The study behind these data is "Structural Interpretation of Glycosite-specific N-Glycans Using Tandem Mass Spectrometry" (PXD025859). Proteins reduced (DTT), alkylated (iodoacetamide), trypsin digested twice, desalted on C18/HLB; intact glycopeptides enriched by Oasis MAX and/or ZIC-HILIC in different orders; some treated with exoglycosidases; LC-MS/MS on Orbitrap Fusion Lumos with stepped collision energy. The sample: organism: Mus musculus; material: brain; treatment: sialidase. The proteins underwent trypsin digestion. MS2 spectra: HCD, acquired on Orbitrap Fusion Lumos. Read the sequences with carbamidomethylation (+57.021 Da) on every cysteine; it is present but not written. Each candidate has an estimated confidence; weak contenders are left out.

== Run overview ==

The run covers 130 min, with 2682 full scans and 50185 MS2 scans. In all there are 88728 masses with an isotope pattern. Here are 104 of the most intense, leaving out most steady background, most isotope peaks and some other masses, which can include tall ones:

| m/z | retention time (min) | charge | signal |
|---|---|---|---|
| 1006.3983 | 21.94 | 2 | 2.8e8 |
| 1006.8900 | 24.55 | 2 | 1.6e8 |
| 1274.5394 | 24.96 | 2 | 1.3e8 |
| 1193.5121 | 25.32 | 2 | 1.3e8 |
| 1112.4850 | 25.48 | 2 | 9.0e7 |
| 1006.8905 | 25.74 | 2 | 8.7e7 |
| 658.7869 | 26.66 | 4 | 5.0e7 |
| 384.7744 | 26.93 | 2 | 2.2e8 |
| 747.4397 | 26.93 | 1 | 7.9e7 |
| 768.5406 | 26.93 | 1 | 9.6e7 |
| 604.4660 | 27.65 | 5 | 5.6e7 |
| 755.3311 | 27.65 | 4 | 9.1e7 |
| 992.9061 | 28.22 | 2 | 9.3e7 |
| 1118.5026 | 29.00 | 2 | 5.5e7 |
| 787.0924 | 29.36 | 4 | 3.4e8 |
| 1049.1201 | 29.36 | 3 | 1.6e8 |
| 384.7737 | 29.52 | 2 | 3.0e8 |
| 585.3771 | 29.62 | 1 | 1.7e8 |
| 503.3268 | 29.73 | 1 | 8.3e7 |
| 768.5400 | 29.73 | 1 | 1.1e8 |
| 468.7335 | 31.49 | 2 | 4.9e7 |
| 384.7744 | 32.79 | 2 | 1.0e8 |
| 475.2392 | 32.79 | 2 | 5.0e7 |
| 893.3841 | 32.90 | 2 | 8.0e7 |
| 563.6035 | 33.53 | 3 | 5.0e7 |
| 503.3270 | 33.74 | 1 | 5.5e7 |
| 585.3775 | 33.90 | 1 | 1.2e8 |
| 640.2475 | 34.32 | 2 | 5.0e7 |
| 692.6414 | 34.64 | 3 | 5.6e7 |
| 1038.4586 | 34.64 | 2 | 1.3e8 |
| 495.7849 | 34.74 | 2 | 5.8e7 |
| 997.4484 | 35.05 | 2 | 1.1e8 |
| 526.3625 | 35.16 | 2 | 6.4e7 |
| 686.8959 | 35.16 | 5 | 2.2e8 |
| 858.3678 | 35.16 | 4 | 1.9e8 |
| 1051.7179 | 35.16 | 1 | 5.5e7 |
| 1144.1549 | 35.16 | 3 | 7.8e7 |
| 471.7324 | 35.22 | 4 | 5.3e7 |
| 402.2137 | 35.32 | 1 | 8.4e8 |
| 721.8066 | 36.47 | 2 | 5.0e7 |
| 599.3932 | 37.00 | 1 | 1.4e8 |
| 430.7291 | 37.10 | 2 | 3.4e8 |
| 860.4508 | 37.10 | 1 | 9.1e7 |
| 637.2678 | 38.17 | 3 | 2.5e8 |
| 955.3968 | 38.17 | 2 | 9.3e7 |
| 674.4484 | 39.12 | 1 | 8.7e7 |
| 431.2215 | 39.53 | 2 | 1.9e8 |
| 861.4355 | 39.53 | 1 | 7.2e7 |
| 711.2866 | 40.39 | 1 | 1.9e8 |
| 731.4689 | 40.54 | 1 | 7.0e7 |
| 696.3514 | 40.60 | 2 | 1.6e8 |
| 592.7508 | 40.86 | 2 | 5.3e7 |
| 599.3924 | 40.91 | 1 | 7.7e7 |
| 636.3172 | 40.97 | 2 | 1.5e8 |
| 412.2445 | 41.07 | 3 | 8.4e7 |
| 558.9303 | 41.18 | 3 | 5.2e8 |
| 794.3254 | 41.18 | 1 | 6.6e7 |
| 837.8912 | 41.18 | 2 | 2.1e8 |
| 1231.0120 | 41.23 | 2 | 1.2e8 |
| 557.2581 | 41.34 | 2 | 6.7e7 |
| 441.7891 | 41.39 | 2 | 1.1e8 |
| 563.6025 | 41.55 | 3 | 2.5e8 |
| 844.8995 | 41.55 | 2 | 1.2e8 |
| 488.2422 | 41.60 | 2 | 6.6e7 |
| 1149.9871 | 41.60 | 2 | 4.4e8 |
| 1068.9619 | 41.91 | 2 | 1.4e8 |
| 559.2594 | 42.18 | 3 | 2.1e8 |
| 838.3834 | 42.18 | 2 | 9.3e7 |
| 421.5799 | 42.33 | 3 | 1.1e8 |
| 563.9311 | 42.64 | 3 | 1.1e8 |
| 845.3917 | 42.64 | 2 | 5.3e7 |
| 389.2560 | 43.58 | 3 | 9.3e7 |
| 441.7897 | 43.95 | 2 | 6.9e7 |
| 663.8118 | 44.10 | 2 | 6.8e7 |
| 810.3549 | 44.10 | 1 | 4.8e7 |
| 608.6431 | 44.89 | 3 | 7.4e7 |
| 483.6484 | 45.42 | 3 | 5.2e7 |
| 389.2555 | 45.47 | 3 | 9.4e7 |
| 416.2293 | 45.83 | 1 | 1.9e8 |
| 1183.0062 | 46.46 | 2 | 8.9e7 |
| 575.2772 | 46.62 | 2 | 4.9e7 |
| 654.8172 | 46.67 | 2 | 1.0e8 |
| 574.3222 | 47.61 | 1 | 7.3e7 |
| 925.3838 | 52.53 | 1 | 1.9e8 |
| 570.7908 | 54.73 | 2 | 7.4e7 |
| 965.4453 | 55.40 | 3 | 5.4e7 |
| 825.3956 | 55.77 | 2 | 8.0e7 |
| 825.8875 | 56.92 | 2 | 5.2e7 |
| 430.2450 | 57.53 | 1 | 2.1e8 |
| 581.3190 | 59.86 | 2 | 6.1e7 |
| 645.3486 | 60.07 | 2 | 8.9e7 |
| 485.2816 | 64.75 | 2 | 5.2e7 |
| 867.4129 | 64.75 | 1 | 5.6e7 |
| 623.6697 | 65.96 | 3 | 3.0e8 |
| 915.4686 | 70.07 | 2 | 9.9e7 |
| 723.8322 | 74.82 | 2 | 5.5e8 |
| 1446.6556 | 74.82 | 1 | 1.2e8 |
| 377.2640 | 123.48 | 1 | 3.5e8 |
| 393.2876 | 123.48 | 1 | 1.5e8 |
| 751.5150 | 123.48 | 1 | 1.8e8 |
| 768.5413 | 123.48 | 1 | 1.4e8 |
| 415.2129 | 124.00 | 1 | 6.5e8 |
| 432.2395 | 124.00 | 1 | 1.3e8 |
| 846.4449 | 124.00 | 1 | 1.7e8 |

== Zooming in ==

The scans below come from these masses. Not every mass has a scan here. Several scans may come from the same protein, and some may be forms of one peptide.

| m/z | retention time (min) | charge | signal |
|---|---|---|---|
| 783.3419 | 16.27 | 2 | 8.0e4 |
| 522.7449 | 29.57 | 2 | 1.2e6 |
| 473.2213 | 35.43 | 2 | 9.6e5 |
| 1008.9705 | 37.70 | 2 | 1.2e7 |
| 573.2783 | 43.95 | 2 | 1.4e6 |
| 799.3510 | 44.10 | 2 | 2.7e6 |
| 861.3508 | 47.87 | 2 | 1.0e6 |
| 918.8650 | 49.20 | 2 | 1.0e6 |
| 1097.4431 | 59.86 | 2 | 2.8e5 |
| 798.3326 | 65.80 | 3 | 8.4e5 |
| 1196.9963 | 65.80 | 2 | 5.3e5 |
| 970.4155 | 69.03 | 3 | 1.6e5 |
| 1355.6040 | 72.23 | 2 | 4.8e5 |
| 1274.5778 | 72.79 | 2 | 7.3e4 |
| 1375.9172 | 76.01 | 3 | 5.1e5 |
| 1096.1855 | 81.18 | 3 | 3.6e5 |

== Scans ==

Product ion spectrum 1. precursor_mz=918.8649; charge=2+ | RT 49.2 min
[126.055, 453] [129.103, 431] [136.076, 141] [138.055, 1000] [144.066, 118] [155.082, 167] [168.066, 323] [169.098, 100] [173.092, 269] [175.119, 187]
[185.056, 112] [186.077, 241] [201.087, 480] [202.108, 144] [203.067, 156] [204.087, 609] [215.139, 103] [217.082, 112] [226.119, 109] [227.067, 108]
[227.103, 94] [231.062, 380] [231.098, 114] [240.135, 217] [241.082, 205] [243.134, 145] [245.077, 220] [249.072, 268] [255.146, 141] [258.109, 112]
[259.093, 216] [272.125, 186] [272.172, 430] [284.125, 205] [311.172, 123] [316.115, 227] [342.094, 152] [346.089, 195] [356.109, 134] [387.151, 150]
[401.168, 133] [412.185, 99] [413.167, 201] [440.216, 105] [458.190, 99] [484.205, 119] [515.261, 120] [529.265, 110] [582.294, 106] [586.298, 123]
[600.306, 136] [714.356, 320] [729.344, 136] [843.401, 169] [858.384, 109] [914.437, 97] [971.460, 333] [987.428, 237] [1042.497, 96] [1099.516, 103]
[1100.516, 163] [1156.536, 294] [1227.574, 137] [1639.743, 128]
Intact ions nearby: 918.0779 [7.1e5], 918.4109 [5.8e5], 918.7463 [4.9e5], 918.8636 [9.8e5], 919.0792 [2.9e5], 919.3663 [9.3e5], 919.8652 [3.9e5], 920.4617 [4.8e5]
Suggested sequence: AEAEKAEEELEEDDDD
Estimated probability: 0.99
Fragment annotation:
b2 201.087
y2-H2O 231.062
a2 173.092
y2 249.072
b9 987.428
y3-H2O 346.089
b3 272.125
b10 1100.516
b6 600.306
b7 729.344
b4 401.168
b5 529.265
b8 858.384
b6-H2O 582.294

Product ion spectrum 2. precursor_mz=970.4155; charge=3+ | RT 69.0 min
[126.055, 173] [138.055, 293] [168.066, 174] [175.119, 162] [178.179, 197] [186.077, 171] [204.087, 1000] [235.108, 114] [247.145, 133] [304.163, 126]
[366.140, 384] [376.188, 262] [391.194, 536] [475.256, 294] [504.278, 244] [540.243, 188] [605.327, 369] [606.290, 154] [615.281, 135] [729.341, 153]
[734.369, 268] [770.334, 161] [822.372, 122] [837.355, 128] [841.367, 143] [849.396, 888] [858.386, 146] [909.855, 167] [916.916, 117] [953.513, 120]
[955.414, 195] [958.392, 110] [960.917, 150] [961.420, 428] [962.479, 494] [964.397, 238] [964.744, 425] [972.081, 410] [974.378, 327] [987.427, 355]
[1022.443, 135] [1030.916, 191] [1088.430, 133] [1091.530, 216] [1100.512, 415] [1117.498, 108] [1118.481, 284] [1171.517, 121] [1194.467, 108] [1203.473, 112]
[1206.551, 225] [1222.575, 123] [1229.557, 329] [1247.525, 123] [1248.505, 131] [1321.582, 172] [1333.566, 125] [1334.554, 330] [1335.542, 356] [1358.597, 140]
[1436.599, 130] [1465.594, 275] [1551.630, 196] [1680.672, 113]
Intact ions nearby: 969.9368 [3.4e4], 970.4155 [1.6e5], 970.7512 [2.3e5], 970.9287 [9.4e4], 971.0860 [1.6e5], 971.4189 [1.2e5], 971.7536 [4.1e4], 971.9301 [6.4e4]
Compared with scan 1, this peptide measures about 1072.51 Da heavier. The peaks in common include scan 1's b7, b8, b9 and b10. Moved by the same mass: scan 1's y2 to 1321.582 (y11 here).
Suggested sequence: AEAEKAEEELEEDDDDELDETLSER
Estimated probability: 0.99
Fragment annotation:
y7 849.396
y3 391.194
y8 962.479
precursor-NH3³⁺ 964.744
b10 1100.512
y5 605.327
b9 987.427
b11 1229.557
b17²⁺ 974.378
y6 734.369
y4 504.278
y10 1206.551
y9 1091.530
y13 1551.630
b18²⁺ 1030.916
y11 1321.582
b16²⁺ 909.855
y1 175.119
b7 729.341
b8 858.386
b12 1358.597
b11²⁺ 615.281
b19²⁺ 1088.430
y12 1436.599
y2 304.163
y14 1680.672
b21²⁺ 1203.473
b21-H2O²⁺ 1194.467

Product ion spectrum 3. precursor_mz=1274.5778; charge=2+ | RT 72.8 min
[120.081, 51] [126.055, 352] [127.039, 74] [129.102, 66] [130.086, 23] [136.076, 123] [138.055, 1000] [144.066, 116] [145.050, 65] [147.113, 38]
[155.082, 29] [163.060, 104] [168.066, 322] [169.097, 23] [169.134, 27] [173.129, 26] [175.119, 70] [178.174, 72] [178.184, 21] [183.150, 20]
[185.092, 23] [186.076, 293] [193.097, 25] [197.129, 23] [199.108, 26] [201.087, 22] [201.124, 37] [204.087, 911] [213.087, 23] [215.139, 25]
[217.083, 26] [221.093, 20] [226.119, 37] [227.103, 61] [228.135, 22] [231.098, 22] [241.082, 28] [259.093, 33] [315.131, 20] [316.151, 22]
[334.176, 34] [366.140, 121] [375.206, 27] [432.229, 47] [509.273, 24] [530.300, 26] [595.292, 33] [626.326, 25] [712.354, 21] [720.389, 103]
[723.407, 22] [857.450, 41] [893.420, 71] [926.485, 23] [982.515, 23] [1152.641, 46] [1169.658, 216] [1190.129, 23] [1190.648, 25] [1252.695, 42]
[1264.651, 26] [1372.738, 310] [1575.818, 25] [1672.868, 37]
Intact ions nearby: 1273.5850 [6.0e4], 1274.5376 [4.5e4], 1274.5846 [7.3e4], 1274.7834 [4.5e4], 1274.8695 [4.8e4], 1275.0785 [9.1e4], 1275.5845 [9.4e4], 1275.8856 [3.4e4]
Suggested sequence: GYLLTLN[Glycan:HexNAc2Hex6]FTK
Estimated probability: 0.90
Fragment annotation:
oxonium HexNAc fragment 138.055
oxonium HexNAc 204.087
oxonium HexNAc-2H2O 168.066
Y1 1372.738
oxonium HexNAc-H2O 186.076
Y0 1169.658
imm. Y 136.076
oxonium HexHexNAc 366.140
oxonium HexNAc fragment 144.066
y1-H2O 129.102
imm. F 120.081
y1 147.113
b3 334.176
int LNF 375.206
b5-H2O 530.300
int LT 215.139
a2 193.097
Y2 1575.818
y4 509.273
int LT-H2O 197.129
y1-NH3 130.086
int LN 228.135
y6 723.407
b2 221.093

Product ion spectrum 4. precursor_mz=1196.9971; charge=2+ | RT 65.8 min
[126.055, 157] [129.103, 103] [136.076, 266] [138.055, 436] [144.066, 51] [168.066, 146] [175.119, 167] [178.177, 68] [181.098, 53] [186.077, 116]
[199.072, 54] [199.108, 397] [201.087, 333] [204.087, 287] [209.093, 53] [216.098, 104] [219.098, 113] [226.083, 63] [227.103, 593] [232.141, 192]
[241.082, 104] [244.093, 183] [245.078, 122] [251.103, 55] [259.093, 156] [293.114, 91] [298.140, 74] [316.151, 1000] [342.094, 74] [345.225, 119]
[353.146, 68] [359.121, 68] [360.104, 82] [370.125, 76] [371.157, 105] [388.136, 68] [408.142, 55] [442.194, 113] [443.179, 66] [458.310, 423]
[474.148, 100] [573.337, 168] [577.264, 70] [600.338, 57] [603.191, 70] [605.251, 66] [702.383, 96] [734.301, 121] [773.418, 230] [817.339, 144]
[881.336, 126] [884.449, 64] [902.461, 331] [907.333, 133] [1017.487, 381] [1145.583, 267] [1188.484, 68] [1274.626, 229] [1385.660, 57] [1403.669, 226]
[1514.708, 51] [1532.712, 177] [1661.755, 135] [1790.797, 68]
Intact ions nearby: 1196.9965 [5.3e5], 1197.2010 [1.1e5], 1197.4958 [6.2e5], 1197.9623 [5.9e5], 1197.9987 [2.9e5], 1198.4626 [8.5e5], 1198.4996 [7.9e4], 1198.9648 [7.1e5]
Suggested sequence: NEDDEEEEEEKDEAEDLLGR
Estimated probability: 0.99
Fragment annotation:
y4 458.310
y9 1017.487
y8 902.461
y10 1145.583
y7 773.418
y11 1274.626
y12 1403.669
y2 232.141
b2 244.093
y13 1532.712
y5 573.337
y1 175.119
y14 1661.755
y3 345.225
a2 216.098
b4 474.148
y6 702.383
int EDD 360.104
int EEE-H2O 370.125
b3-NH3 342.094
b5 603.191
precursor-NH3²⁺ 1188.484
b3 359.121
int EEE 388.136
y15 1790.797
y8-H2O 884.449
b2-H2O 226.083
y12-H2O 1385.660
y13-H2O 1514.708

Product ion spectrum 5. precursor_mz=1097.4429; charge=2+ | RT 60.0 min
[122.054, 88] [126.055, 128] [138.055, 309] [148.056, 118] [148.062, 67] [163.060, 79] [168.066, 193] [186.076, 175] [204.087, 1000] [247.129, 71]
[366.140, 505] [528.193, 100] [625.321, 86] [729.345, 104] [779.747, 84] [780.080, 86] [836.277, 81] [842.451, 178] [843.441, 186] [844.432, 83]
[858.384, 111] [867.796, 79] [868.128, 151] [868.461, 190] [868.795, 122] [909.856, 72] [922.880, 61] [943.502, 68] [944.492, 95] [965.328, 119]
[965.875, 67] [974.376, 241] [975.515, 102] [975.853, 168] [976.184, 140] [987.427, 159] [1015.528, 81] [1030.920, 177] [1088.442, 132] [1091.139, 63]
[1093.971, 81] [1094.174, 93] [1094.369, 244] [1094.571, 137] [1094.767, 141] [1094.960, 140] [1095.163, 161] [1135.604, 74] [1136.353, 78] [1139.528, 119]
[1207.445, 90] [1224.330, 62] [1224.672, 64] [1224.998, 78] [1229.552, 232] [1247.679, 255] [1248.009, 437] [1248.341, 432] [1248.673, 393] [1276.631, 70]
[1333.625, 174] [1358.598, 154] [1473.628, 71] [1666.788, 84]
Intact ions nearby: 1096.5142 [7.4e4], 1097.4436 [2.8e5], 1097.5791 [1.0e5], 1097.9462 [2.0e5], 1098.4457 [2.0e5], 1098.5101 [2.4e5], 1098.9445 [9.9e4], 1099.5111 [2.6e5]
Relative to scan 1, this peptide measures about 357.16 Da heavier. Shared peaks include scan 1's b7, b8 and b9.
Suggested sequence: AEAEKAEEELEEDDDDELD
Estimated probability: 0.99
Fragment annotation:
y9 1094.369
b17²⁺ 974.376
b11 1229.552
b18²⁺ 1030.920
b9 987.427
b12 1358.598
precursor-H2O²⁺ 1088.442
y8 965.328
b8 858.384
b7 729.345
y10 1207.445
y7 836.277
b16²⁺ 909.856
b13 1473.628
y2 247.129
b17-NH3²⁺ 965.875

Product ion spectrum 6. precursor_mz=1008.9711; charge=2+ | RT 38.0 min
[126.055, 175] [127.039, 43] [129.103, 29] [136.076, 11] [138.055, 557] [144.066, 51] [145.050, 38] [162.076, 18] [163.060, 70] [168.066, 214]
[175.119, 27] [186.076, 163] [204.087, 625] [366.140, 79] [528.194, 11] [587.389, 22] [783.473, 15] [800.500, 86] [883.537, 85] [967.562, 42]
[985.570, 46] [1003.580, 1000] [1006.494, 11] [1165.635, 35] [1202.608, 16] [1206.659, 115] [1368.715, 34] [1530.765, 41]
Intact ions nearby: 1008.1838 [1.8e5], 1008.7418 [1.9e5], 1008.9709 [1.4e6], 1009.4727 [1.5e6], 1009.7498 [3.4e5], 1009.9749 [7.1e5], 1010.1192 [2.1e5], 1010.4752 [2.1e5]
Suggested sequence: N[Glycan:HexNAc2Hex5]VTVVLR
Estimated probability: 0.90
Fragment annotation:
Y1 1003.580
oxonium HexNAc 204.087
oxonium HexNAc fragment 138.055
oxonium HexNAc-2H2O 168.066
oxonium HexNAc-H2O 186.076
Y2 1206.659
Y0 800.500
oxonium HexHexNAc 366.140
oxonium HexNAc fragment 144.066
Y4 1530.765
Y3 1368.715
y1 175.119
y5 587.389
oxonium Hex2HexNAc 528.194

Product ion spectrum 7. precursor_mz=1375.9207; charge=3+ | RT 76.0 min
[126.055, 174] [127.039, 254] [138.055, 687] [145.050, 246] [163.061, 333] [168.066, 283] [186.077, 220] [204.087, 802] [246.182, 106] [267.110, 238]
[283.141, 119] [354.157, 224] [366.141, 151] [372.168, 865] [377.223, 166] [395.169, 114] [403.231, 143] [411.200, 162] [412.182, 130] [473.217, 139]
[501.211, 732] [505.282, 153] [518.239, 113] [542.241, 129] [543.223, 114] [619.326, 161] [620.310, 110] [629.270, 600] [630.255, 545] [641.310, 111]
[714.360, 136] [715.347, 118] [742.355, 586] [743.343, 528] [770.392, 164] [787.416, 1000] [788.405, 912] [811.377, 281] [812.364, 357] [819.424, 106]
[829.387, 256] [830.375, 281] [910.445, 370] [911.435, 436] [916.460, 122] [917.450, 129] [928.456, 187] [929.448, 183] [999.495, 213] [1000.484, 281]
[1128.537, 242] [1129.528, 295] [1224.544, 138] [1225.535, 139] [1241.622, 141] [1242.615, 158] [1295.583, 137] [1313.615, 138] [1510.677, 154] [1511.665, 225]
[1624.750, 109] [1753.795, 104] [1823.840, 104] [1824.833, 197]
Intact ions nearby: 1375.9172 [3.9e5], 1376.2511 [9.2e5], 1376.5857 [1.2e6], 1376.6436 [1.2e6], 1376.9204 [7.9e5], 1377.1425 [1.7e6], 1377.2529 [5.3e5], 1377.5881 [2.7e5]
Suggested sequence: no reliable match

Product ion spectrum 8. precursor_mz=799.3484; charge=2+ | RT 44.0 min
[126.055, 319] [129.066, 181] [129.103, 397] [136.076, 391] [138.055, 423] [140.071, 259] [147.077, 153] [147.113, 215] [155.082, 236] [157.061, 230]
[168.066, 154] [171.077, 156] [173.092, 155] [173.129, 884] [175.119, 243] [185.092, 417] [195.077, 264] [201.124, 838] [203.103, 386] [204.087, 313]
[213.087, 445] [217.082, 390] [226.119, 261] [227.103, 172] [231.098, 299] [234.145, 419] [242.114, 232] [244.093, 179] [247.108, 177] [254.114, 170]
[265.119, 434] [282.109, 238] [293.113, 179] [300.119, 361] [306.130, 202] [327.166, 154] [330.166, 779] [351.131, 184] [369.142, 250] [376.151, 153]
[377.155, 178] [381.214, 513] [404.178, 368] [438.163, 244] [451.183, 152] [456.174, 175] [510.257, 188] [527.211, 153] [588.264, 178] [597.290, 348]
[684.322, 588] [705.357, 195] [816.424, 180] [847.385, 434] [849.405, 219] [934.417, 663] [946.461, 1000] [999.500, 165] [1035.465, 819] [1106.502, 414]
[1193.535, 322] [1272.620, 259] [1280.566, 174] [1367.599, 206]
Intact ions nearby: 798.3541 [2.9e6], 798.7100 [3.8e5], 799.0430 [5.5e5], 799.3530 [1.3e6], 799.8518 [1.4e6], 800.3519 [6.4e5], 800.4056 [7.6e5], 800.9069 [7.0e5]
Suggested sequence: ETSSSATSYSSEFSK
Estimated probability: 0.99
Fragment annotation:
y9 1035.465
y8 934.417
y6 684.322
y3 381.214
b2-H2O 213.087
y7 847.385
y2 234.145
y10 1106.502
y1-H2O 129.103
imm. Y 136.076
a2 203.103
b3-H2O 300.119
y5 597.290
y11 1193.535
b2 231.098
y1 147.113
y13 1367.599
y4 510.257
y11-H2O²⁺ 588.264
y12 1280.566
int SSEF 451.183

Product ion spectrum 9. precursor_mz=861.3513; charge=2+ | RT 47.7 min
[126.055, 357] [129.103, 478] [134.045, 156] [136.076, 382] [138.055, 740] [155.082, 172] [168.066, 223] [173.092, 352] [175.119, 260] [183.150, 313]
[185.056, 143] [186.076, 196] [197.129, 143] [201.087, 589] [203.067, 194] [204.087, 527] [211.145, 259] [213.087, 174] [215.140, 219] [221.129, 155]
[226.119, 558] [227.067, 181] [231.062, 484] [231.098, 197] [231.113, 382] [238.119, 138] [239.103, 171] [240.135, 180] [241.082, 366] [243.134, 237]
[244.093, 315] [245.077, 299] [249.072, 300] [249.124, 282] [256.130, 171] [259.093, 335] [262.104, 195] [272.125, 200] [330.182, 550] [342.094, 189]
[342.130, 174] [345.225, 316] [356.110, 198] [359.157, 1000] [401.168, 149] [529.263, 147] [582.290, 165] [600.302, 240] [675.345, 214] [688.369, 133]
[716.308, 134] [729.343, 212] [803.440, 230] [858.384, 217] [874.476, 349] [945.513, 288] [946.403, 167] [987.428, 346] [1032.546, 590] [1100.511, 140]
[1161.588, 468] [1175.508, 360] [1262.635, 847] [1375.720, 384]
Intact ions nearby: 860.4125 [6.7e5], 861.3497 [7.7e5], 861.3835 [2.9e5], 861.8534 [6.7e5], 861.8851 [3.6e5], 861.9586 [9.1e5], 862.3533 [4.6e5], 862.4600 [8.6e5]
Against scan 1, the neutral mass is about 115.03 Da lighter. Shared peaks include that scan's b4, b5, b6, b7, b8, b9, b10 and y2.
Suggested sequence: AEAEKAEEELEEDDD
Estimated probability: 0.99
Fragment annotation:
b2 201.087
y2-H2O 231.062
a2 173.092
b9 987.428
y2 249.072
b6 600.302
b8 858.384
b7 729.343
b3 272.125
b6-H2O 582.290
y1 134.045
b4 401.168
b5 529.263
b10 1100.511

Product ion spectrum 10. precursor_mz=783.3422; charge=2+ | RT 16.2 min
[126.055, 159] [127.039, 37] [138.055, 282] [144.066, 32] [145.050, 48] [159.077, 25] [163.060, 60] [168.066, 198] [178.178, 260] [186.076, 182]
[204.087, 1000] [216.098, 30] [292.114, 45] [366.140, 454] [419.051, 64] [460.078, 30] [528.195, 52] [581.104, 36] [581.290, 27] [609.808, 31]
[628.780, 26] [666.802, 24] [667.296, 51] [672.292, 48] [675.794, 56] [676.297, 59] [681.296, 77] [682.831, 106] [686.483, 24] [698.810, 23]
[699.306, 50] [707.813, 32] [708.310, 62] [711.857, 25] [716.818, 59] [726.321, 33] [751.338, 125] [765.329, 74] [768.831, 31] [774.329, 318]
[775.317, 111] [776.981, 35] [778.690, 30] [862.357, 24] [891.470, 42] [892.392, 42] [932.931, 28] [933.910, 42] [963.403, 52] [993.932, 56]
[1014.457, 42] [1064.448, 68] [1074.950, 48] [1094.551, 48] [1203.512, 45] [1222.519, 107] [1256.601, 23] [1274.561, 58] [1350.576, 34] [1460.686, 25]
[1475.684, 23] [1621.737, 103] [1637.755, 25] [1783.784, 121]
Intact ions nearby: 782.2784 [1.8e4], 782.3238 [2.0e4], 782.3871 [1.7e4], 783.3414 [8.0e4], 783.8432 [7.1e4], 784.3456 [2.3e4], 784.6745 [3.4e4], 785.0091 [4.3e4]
Suggested sequence: NTQGTTTSSHTSASAD
Estimated probability: 0.99
Fragment annotation:
precursor-H2O²⁺ 774.329
y8 775.317
y13 1222.519
b14²⁺ 681.296
y11 1064.448
b15-NH3²⁺ 708.310
b15²⁺ 716.818
y14²⁺+i 676.297
b13 1274.561
y14²⁺ 675.794
y10 963.403
b14-H2O²⁺ 672.292
y3 292.114
y14 1350.576
y15²⁺ 726.321
b15-H2O²⁺ 707.813
b2 216.098
b13-H2O²⁺ 628.780
y9 862.357

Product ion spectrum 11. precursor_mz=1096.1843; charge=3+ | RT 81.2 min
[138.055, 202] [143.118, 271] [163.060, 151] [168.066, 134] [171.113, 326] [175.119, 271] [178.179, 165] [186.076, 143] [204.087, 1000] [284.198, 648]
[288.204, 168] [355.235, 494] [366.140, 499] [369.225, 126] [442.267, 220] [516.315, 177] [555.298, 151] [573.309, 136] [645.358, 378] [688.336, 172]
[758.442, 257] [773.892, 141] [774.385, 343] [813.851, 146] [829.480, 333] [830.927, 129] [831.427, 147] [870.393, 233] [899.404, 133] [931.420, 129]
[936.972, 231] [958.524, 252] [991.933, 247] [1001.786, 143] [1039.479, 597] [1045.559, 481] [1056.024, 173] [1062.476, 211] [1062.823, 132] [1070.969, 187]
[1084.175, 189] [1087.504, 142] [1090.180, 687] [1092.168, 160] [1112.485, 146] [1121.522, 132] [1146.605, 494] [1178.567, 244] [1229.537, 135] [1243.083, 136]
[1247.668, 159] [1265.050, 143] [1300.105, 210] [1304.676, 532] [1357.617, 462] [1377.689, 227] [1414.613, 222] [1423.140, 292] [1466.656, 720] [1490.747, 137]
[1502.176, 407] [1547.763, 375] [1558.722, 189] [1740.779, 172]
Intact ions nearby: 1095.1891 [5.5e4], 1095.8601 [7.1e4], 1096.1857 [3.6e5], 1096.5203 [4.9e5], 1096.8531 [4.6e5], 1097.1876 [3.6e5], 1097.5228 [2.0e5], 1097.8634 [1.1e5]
Suggested sequence: AVLASMDNENMHTP[Oxidation]DIGGQGTTSEAIQDVIR
Estimated probability: 0.80
Other possibilities: AVLASMDNENM[Oxidation]HTPDIGGQGTTSEAIQDVIR - 0.10
The site of the modification is ambiguous.
Fragment annotation under the best match:
y27²⁺ 1466.656
precursor-H2O³⁺ 1090.180
b3 284.198
y29³⁺ 1039.479
b4 355.235
y25²⁺ 1357.617
y28²⁺ 1502.176
b2 171.113
y26²⁺ 1423.140
a2 143.118
y1 175.119
y22²⁺ 1178.567
y18²⁺ 936.972
b13 1414.613
b5 442.267
y24²⁺ 1300.105
y29²⁺ 1558.722
y20²⁺ 1056.024
b7 688.336
y2 288.204
b6-H2O 555.298
y28³⁺ 1001.786
b6 573.309
y23²⁺ 1243.083
b9 931.420

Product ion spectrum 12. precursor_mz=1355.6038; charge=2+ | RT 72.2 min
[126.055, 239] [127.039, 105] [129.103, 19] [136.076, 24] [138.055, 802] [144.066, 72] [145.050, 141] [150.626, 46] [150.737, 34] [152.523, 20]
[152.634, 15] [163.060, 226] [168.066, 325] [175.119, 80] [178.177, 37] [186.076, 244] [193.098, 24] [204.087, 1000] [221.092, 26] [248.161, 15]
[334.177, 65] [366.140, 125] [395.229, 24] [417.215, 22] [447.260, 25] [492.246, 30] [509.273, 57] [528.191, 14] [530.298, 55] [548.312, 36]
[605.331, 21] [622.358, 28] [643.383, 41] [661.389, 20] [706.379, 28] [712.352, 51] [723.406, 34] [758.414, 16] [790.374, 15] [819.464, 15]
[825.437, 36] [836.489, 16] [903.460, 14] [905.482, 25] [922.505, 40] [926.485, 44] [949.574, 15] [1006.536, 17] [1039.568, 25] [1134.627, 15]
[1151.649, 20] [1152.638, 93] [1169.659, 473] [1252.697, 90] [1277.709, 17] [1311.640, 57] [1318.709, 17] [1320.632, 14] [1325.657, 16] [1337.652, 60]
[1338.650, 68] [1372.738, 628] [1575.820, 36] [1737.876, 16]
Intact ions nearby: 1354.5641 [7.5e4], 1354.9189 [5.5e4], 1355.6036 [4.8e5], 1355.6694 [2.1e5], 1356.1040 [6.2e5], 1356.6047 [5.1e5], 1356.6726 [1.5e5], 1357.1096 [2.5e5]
Suggested sequence: GYLLTLN[Glycan:HexNAc2Hex7]FTK
Estimated probability: 0.90
Fragment annotation:
oxonium HexNAc 204.087
oxonium HexNAc fragment 138.055
Y1 1372.738
Y0 1169.659
oxonium HexNAc-2H2O 168.066
oxonium HexNAc-H2O 186.076
oxonium HexHexNAc 366.140
oxonium HexNAc fragment 144.066
b3 334.177
y4 509.273
b5-H2O 530.298
b6-H2O 643.383
b8 922.505
Y2 1575.820
b5 548.312
y6 723.406
y4-NH3 492.246
y6-NH3 706.379
y5 622.358
b2 221.092
b8-NH3 905.482
b4 447.260
y3 395.229
imm. Y 136.076
a2 193.098
y5-NH3 605.331
b6 661.389
y1-H2O 129.103
Y3 1737.876
y7 836.489
b7-NH3 758.414
y7-NH3 819.464
y2 248.161
y8 949.574
oxonium Hex2HexNAc 528.191

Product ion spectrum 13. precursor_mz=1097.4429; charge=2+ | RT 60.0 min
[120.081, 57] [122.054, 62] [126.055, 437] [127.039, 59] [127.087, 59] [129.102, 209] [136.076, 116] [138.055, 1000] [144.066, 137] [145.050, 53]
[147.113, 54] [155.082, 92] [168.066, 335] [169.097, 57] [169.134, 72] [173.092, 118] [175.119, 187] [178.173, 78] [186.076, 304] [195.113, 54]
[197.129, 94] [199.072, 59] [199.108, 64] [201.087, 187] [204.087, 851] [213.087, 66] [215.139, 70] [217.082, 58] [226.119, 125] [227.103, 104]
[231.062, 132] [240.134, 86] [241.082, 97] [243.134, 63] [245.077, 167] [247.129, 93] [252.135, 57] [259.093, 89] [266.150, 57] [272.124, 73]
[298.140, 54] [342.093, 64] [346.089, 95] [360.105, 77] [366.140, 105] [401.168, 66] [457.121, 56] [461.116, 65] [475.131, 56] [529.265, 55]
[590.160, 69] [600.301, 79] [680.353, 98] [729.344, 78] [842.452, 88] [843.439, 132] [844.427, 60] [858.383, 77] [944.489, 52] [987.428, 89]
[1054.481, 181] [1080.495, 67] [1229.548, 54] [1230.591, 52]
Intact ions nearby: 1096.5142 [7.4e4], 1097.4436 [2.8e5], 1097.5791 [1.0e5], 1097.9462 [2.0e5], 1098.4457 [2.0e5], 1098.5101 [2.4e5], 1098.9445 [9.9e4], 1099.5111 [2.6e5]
Same precursor as scan 5 and at about the same time. Shared peaks include scan 5's b7, b8, b9, b11 and y2.
Suggested sequence: AEAEKAEEELEEDDDDELD
Estimated probability: 0.90
Fragment annotation:
b2 201.087
a2 173.092
y2 247.129
b9 987.428
b6 600.301
b7 729.344
b8 858.383
b3 272.124
b4 401.168
b5 529.265
b11 1229.548

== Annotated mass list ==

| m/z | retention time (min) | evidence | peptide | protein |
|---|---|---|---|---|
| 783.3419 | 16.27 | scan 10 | NTQGTTTSSHTSASAD | Macf1 |
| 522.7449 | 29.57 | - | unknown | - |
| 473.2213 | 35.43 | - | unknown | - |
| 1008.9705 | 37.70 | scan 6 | N[Glycan:HexNAc2Hex5]VTVVLR | Lamp1 |
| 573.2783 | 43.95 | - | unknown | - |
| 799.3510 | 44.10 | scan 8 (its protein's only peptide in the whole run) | ETSSSATSYSSEFSK | Exoc7 (rests on one peptide) |
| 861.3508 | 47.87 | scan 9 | AEAEKAEEELEEDDD | Tomm22 |
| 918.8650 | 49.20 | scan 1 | AEAEKAEEELEEDDDD | Tomm22 |
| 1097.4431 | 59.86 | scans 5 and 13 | AEAEKAEEELEEDDDDELD | Tomm22 |
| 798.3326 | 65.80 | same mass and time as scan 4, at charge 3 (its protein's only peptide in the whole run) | NEDDEEEEEEKDEAEDLLGR | Supt16h (rests on one peptide) |
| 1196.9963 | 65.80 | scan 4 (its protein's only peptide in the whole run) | NEDDEEEEEEKDEAEDLLGR | Supt16h (rests on one peptide) |
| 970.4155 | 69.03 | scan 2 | AEAEKAEEELEEDDDDELDETLSER | Tomm22 |
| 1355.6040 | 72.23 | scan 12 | GYLLTLN[Glycan:HexNAc2Hex7]FTK | Lamp1 |
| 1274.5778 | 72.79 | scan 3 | GYLLTLN[Glycan:HexNAc2Hex6]FTK | Lamp1 |
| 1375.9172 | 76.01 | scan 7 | unknown | - |
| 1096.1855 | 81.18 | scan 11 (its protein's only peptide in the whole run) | AVLASMDNENMHTP[Oxidation]DIGGQGTTSEAIQDVIR (site uncertain) | IDH3G (rests on one peptide) |

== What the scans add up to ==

- Scans 1, 2, 5, 9 and 13: 4 peptides of Mitochondrial import receptor subunit TOM22 homolog (Tomm22, Q9CPQ3). These scans cover residues 23-47 of its 142 residues.
- Scans 3, 6 and 12: 2 peptides of Lysosome-associated membrane glycoprotein 1 (Lamp1, P11438). These scans cover residues 91-100 and 159-165 of its 406 residues.